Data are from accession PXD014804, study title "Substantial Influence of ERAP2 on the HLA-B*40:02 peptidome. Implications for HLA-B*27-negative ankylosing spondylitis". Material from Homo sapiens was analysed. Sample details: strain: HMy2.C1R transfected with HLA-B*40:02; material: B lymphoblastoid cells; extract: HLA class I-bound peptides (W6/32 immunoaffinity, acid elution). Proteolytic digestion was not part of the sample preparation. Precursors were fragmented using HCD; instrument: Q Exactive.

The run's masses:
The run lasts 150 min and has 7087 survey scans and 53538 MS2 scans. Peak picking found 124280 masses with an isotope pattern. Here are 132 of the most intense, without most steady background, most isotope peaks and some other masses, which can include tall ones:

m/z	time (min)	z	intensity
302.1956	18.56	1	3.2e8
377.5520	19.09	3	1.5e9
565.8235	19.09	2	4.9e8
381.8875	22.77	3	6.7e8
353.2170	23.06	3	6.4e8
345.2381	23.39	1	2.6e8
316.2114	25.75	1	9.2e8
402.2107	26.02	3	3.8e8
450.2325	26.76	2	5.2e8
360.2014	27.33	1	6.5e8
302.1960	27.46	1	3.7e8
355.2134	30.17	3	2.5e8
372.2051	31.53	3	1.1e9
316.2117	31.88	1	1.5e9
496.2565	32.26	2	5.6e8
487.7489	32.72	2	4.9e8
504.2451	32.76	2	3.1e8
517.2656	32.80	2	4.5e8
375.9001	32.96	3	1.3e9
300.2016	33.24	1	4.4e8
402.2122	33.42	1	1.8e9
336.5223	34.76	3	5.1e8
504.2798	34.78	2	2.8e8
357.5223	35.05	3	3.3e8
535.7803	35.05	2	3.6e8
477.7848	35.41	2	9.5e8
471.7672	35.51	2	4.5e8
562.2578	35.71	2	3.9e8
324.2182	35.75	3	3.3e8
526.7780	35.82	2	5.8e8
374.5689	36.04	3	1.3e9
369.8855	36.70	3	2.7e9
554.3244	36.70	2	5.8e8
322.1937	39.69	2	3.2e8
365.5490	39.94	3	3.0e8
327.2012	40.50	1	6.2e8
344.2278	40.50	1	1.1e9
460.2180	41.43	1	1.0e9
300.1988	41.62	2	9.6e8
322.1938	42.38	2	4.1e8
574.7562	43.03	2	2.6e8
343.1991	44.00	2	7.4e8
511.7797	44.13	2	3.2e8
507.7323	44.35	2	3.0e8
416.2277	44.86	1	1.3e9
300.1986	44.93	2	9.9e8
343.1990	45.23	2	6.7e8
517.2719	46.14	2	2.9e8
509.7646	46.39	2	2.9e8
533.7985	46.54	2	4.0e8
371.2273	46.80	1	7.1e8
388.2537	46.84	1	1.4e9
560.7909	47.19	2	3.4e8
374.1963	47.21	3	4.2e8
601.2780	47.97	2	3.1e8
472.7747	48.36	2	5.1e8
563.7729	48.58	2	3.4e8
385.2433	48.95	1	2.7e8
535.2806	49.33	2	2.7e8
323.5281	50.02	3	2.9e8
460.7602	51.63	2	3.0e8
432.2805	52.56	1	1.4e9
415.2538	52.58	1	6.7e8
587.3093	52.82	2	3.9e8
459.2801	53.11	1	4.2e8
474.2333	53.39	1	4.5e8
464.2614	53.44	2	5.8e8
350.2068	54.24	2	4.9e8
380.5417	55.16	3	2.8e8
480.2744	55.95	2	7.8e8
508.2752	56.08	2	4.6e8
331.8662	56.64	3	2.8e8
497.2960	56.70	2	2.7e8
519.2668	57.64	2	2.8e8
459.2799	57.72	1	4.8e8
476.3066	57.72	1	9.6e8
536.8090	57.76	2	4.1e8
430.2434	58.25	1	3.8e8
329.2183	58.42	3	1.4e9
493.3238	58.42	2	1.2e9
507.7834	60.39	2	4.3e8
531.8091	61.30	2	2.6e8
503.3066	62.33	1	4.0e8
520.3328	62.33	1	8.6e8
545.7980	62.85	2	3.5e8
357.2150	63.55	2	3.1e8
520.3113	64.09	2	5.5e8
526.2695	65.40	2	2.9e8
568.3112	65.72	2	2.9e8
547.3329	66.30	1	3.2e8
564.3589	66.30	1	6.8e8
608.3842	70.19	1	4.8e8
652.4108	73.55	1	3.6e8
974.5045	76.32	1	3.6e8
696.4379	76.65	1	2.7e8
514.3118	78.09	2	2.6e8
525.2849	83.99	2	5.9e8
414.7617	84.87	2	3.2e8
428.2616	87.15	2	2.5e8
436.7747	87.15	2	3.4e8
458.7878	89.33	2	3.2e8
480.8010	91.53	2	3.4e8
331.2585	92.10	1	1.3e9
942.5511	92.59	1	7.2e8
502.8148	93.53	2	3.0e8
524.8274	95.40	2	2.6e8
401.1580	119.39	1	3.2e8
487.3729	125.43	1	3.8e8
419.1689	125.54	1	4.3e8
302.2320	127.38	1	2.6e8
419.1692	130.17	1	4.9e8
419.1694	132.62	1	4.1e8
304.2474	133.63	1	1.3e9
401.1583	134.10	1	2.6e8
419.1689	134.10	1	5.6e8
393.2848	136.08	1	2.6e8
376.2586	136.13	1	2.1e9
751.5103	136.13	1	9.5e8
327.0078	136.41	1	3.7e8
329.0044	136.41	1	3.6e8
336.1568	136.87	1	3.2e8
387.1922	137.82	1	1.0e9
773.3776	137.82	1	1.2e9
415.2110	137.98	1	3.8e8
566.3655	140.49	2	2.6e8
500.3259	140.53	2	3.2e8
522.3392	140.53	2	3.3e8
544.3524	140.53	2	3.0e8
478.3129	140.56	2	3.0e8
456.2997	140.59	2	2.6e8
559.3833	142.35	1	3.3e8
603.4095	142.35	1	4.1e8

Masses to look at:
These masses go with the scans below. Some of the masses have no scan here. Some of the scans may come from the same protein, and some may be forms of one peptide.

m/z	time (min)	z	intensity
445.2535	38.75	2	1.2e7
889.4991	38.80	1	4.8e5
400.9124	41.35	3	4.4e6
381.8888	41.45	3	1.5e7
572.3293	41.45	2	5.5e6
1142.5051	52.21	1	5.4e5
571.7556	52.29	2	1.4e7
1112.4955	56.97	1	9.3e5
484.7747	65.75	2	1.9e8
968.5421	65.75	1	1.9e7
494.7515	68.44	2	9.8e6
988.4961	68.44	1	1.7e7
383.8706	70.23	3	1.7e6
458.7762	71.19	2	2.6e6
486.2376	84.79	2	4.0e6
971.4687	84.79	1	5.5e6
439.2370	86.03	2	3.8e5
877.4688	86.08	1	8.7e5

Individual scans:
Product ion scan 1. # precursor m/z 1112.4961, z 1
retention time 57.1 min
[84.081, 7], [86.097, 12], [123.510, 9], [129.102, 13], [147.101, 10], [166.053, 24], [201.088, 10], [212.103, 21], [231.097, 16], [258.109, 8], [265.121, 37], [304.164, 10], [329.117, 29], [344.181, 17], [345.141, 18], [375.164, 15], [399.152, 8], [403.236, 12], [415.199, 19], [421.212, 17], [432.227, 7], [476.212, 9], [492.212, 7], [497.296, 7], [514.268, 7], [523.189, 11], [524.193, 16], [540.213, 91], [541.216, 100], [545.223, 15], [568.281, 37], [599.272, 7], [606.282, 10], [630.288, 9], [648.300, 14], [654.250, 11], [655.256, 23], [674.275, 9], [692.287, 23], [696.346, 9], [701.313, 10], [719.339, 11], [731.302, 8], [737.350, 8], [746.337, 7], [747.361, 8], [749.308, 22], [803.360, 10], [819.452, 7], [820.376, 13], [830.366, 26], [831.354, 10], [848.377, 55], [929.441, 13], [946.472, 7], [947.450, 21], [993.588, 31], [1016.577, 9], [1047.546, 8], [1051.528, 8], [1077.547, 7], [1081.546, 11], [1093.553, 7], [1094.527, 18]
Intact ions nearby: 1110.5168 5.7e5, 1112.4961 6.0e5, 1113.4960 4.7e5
Annotation:
166.053	y1
265.121	y2
421.212	y4
568.281	y5
696.346	y6
201.088	b2
545.223	b5
692.287	b6
749.308	b7
848.377	b8
947.450	b9
674.275	b6-H2O
731.302	b7-H2O
830.366	b8-H2O
831.354	b8-NH3
929.441	b9-H2O
304.164	int FGV
345.141	int SEQ
403.236	int FGVV
432.227	int QFGV
492.212	int SEQF
Candidates: {"AESEQFGVVM(ox)": "99%"}

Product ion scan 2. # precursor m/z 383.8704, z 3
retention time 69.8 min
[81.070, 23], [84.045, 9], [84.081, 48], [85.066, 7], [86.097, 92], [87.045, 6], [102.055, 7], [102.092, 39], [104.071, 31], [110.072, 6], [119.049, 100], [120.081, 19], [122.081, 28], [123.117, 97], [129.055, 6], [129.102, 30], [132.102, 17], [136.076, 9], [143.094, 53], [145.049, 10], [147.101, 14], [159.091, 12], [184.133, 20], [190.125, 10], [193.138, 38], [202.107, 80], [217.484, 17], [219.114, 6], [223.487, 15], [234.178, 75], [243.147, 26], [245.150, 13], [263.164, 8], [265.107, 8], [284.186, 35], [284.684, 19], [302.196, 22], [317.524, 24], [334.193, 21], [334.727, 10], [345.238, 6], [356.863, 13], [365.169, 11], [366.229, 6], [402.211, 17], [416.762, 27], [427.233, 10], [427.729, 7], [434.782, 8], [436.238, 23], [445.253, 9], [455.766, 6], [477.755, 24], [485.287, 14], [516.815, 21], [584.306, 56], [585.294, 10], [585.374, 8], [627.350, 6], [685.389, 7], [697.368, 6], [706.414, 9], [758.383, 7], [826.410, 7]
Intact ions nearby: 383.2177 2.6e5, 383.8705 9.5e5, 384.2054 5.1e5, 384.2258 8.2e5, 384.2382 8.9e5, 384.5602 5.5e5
Annotation:
132.102	y1
758.383	b6
436.238	b7^2
427.233	b7-H2O^2
427.729	b7-NH3^2
84.045	imm(E-H2O)
84.081	imm(K-NH3)
86.097	imm(L/I)
102.055	imm(E)
159.091	imm(W)
Candidates: {"KEGEWKIM(ox)L": "90%"}

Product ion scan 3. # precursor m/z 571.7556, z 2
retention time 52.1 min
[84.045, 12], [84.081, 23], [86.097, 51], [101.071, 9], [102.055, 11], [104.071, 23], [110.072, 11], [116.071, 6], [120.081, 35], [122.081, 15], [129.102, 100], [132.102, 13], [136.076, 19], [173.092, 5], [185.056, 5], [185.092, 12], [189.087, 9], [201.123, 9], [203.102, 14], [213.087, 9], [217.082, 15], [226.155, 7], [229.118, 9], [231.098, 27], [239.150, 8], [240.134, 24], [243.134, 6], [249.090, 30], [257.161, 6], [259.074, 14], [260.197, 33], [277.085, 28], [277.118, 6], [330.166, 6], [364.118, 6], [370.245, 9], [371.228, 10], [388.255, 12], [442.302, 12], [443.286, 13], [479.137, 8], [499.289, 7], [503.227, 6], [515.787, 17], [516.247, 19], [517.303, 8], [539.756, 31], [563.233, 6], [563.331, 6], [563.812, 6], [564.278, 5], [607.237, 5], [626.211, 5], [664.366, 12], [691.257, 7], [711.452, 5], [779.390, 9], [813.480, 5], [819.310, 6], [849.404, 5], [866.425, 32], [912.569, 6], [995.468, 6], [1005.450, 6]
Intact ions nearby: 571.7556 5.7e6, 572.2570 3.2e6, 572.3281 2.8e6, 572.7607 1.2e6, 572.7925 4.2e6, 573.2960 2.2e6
Annotation:
132.102	y1
260.197	y2
388.255	y3
517.303	y4
664.366	y5
779.390	y6
866.425	y7
995.468	y8
277.085	b2
364.118	b3
626.211	b5
370.245	y3-H2O
371.228	y3-NH3
499.289	y4-H2O
849.404	y7-NH3
213.087	b2-CH4SO
259.074	b2-H2O
691.257	b6-CH4SO
819.310	b7-CH4SO
249.090	a2
539.756	parent-CH4SO^2
84.045	imm(E-H2O)
84.081	imm(K-NH3)
86.097	imm(L/I)
101.071	imm(Q)
102.055	imm(E)
120.081	imm(F)
Candidates: {"M(ox)ESDFEQKL": "99%"}

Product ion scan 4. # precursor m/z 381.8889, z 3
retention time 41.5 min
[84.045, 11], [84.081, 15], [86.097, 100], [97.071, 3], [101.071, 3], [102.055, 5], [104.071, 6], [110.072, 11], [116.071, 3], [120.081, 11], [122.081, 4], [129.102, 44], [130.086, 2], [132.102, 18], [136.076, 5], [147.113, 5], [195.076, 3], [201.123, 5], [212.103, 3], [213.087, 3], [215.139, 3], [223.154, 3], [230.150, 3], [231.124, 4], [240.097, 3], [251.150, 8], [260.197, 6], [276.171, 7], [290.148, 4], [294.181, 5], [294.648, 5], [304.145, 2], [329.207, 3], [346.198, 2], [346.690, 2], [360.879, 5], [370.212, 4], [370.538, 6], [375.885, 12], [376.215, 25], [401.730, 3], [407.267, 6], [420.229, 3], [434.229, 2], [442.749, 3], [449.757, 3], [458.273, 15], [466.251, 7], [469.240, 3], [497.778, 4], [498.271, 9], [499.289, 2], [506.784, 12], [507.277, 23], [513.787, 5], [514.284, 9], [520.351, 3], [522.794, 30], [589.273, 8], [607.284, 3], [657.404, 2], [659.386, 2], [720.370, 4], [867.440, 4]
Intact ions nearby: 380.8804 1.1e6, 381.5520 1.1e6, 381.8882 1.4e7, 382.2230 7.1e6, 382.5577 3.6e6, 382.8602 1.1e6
Annotation:
132.102	y1
260.197	y2
407.267	y3
520.351	y4
657.404	y5
329.207	y5^2
506.784	b8^2
499.289	y8-H2O^2
240.097	b2-H2O
469.240	b4-H2O
607.284	b5-NH3
304.145	b5-NH3^2
720.370	b6-NH3
867.440	b7-NH3
434.229	b7-NH3^2
497.778	b8-H2O^2
498.271	b8-NH3^2
101.071	a1
375.885	parent-H2O^3
376.215	parent-NH3^3
223.154	int HI-CO
230.150	int TK
251.150	int HI
276.171	int FK
84.045	imm(E-H2O)
84.081	imm(K-NH3)
86.097	imm(L/I)
102.055	imm(E)
110.072	imm(H)
120.081	imm(F)
Candidates: {"QETKHIFKI": "98%"}

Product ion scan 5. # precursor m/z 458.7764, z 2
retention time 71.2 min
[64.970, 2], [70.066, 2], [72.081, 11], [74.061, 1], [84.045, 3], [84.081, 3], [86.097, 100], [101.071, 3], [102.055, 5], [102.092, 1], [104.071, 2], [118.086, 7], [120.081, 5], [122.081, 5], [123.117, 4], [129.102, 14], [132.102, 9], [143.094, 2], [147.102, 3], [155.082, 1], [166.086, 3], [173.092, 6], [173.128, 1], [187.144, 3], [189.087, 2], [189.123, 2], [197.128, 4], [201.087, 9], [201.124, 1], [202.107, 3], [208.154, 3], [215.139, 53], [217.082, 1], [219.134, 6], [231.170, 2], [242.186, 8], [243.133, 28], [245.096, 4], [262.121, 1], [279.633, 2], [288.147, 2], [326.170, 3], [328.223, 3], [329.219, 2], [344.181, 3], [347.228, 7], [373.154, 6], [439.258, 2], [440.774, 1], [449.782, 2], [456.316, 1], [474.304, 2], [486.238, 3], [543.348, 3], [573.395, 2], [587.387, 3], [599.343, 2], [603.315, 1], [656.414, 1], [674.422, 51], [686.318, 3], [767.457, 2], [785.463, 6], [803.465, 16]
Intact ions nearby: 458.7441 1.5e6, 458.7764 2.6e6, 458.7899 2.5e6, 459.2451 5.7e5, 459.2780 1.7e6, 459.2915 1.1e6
Annotation:
132.102	y1
219.134	y2
474.304	y4
587.387	y5
674.422	y6
803.465	y7
243.133	b2
599.343	b5
785.463	b7
201.124	y2-H2O
656.414	y6-H2O
215.139	a2
189.087	int ES-CO
217.082	int ES
72.081	imm(V)
84.045	imm(E-H2O)
86.097	imm(L/I)
102.055	imm(E)
Candidates: {"LESLRVSL": "85%", "LETVVRTV": "15%"}

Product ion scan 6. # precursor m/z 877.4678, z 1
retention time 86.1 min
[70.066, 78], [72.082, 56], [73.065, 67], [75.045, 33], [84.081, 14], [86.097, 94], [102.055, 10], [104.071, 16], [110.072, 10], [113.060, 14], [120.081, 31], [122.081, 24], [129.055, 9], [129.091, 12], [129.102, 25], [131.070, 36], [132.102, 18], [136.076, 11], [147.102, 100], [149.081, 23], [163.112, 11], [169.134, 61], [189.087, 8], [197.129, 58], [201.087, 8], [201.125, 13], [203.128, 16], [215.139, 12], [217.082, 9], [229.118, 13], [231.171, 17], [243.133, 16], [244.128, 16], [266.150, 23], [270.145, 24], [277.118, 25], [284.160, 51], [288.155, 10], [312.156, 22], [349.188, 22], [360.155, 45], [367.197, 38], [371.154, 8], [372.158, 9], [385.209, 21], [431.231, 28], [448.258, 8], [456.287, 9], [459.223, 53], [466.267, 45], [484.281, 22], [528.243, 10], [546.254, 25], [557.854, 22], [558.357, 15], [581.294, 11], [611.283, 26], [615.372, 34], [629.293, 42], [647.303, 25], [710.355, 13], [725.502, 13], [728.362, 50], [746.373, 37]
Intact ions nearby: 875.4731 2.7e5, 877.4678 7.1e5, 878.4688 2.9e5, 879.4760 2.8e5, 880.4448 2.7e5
Annotation:
132.102	y1
231.171	y2
615.372	y6
360.155	b3
459.223	b4
546.254	b5
647.303	b6
746.373	b7
528.243	b5-H2O
629.293	b6-H2O
728.362	b7-H2O
431.231	a4
266.150	int PVS-H2O
270.145	int VST-H2O
284.160	int PVS
288.155	int VST
312.156	int DPV
385.209	int PVST
70.066	imm(P)
72.082	imm(V)
86.097	imm(L/I)
120.081	imm(F)
Candidates: {"FDPVSTVL": "99%"}

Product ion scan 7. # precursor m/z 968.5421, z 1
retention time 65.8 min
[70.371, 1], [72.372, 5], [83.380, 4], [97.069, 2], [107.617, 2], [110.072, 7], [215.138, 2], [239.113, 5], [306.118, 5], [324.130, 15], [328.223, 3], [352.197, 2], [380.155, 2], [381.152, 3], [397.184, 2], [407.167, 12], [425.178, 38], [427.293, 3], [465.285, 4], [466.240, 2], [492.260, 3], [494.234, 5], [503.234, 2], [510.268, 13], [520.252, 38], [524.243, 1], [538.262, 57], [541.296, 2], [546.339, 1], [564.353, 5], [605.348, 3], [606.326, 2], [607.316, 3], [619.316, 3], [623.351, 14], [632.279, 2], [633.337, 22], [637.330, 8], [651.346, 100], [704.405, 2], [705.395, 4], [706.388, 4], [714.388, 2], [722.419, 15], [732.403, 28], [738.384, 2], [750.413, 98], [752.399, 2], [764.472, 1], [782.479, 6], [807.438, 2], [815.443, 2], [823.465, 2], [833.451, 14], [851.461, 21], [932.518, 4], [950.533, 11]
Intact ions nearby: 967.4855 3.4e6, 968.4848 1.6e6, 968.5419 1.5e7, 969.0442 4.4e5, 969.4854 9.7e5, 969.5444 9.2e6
Annotation:
782.479	y7
324.130	b3
425.178	b4
538.262	b5
651.346	b6
750.413	b7
851.461	b8
764.472	y7-H2O
407.167	b4-H2O
520.252	b5-H2O
633.337	b6-H2O
732.403	b7-H2O
833.451	b8-H2O
397.184	a4
510.268	a5
623.351	a6
722.419	a7
823.465	a8
950.533	parent-H2O
215.138	int TL
239.113	int HT
328.223	int TLL
352.197	int HTL
427.293	int TLLV
465.285	int HTLL
110.072	imm(H)
Candidates: {"GEHTLLVTV": "99%"}

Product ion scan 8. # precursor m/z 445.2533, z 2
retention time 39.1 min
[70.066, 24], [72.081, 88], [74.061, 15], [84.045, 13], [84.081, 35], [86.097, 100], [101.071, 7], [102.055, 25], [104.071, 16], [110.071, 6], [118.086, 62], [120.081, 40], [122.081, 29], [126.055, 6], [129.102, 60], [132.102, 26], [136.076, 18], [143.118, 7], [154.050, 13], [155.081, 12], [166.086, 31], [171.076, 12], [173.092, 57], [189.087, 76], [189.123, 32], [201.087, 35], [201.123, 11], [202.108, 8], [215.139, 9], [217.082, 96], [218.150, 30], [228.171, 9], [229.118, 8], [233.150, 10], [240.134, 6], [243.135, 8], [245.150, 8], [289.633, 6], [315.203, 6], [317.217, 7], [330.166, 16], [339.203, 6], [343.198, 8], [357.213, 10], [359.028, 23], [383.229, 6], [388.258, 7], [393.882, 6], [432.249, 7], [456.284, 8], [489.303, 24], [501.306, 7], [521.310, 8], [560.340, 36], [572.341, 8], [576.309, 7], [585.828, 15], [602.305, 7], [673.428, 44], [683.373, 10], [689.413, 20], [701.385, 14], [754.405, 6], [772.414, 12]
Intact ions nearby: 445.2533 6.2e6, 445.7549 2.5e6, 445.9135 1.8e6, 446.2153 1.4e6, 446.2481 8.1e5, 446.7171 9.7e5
Annotation:
218.150	y2
317.217	y3
388.258	y4
489.303	y5
560.340	y6
673.428	y7
217.082	b2
330.166	b3
201.123	y2-NH3
189.087	a2
343.198	int ATAV
357.213	int LATA
72.081	imm(V)
74.061	imm(T)
84.045	imm(E-H2O)
84.081	imm(K-NH3)
86.097	imm(L/I)
102.055	imm(E)
Candidates: {"SELATAVKA": "99%"}

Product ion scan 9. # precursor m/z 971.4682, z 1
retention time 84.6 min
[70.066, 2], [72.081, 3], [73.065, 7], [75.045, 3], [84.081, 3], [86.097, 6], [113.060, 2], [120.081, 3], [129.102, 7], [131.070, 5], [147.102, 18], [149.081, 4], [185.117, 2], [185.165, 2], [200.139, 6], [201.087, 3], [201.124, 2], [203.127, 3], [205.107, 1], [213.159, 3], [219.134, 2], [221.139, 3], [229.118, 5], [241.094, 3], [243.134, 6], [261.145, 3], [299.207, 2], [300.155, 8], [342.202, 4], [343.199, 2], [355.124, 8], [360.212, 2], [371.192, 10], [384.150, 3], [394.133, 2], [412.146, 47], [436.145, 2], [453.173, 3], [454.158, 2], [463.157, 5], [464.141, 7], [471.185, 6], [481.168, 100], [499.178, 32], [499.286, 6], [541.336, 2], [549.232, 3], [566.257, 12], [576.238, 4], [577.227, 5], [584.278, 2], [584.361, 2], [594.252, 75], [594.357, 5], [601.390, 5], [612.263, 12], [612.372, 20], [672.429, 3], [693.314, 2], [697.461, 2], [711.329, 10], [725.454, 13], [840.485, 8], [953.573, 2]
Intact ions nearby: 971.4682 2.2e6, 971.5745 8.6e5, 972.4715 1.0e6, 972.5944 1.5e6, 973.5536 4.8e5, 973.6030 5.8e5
Annotation:
261.145	y2
360.212	y3
355.124	b3
412.146	b4
499.178	b5
612.263	b6
711.329	b7
243.134	y2-H2O
342.202	y3-H2O
394.133	b4-H2O
481.168	b5-H2O
594.252	b6-H2O
693.314	b7-H2O
384.150	a4
471.185	a5
185.165	int LV-CO
201.124	int SL
213.159	int LV
229.118	int VE
72.081	imm(V)
86.097	imm(L/I)
Candidates: {"(pyro)-QENGSLVEI": "99%"}

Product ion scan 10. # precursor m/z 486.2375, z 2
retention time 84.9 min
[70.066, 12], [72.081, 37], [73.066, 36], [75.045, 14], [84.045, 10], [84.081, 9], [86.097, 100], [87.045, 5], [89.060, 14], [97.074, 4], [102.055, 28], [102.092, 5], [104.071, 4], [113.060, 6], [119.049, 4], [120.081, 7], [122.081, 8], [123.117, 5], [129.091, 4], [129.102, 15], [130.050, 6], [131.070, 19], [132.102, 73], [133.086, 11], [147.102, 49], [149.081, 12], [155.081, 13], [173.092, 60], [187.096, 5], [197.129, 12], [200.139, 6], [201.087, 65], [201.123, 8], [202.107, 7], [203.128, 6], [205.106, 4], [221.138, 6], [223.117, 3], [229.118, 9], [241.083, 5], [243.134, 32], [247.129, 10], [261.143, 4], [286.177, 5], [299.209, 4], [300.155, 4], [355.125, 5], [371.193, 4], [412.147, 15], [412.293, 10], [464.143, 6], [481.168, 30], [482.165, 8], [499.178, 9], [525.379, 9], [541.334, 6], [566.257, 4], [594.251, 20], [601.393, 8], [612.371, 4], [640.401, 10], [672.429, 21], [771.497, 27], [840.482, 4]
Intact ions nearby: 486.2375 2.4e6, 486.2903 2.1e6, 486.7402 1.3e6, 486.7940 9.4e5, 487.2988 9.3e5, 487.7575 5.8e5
Same neutral mass as scan 9, in a different charge state and at about the same time. Recurring here: scan 9's b3, b4, b5 and y2.
Annotation:
132.102	y1
261.143	y2
241.083	b2
355.125	b3
412.147	b4
499.178	b5
243.134	y2-H2O
481.168	b5-H2O
594.251	b6-H2O
84.045	a1
72.081	imm(V)
86.097	imm(L/I)
102.055	imm(E)
Candidates: {"(pyro)-QENGSLVEI": "99%"}
Further peaks fit a co-eluting peptide: AEVAKLLDL/2 at m/z 486.29, with b2 201.087, y2 247.129, b3 300.155, b4 371.193, y5 601.393, b6 612.371, y6 672.429, y7 771.497, b8 840.482

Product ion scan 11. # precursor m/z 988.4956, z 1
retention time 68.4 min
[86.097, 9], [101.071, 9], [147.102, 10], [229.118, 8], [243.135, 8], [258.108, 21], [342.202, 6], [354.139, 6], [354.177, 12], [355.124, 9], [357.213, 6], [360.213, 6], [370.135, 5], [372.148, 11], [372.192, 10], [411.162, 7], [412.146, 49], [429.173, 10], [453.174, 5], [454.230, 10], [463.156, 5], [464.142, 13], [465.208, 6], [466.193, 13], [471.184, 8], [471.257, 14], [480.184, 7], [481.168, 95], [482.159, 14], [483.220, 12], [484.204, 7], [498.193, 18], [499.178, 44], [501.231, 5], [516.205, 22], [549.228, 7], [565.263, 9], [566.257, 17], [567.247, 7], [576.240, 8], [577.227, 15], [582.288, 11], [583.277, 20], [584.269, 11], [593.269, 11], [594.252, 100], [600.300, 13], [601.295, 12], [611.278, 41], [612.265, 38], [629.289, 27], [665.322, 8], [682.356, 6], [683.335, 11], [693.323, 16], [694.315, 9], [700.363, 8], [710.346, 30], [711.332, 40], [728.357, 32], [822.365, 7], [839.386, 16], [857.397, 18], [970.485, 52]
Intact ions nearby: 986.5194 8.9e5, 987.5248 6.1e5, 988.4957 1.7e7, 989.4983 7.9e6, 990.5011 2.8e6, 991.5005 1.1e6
Relative to scan 9, the neutral mass is about 17.03 Da heavier. Shared peaks include that scan's y3. Moved by the same mass: that scan's b3 to 372.148, b4 to 429.173, b5 to 516.205, b6 to 629.289, b7 to 728.357.
Annotation:
360.213	y3
258.108	b2
372.148	b3
429.173	b4
516.205	b5
629.289	b6
728.357	b7
857.397	b8
243.135	y2-H2O
342.202	y3-H2O
411.162	b4-H2O
412.146	b4-NH3
498.193	b5-H2O
499.178	b5-NH3
611.278	b6-H2O
612.265	b6-NH3
710.346	b7-H2O
711.332	b7-NH3
839.386	b8-H2O
101.071	a1
601.295	a6
700.363	a7
970.485	parent-H2O
229.118	int VE
357.213	int GSLV
86.097	imm(L/I)
Candidates: {"QENGSLVEI": "99%"}

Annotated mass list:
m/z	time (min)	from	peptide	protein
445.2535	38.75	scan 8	SELATAVKA	C1orf43
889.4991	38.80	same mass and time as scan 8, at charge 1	SELATAVKA	C1orf43
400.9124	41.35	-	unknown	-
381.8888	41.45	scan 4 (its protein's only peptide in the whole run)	QETKHIFKI	POP4 (rests on one peptide)
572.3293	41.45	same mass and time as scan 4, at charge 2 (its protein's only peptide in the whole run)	QETKHIFKI	POP4 (rests on one peptide)
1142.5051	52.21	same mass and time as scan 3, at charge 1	M(ox)ESDFEQKL	DIAPH1
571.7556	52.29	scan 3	M(ox)ESDFEQKL	DIAPH1
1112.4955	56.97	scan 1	AESEQFGVVM(ox)	DIAPH1
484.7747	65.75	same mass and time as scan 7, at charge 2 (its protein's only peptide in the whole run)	GEHTLLVTV	LAMTOR4 (rests on one peptide)
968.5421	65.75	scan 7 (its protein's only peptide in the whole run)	GEHTLLVTV	LAMTOR4 (rests on one peptide)
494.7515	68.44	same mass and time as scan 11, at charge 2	QENGSLVEI	RPL9
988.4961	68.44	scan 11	QENGSLVEI	RPL9
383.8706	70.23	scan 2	KEGEWKIM(ox)L	STXBP3
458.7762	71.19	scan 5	LESLRVSL	DIAPH1 (or a close relative)
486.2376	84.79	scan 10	(pyro)-QENGSLVEI	RPL9
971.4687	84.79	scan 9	(pyro)-QENGSLVEI	RPL9
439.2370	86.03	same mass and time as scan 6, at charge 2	FDPVSTVL	STXBP3
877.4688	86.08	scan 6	FDPVSTVL	STXBP3

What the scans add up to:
- Scans 1, 3 and 5: 3 peptides of Protein diaphanous homolog 1 (DIAPH1, O60610). These scans cover residues 165-172, 505-513 and 918-927 of its 1272 residues. 1 of the peptides could also come from a close relative.
- Scans 2 and 6: 2 peptides of Syntaxin-binding protein 3 (STXBP3, O00186). These scans cover residues 28-36 and 242-249 of its 592 residues.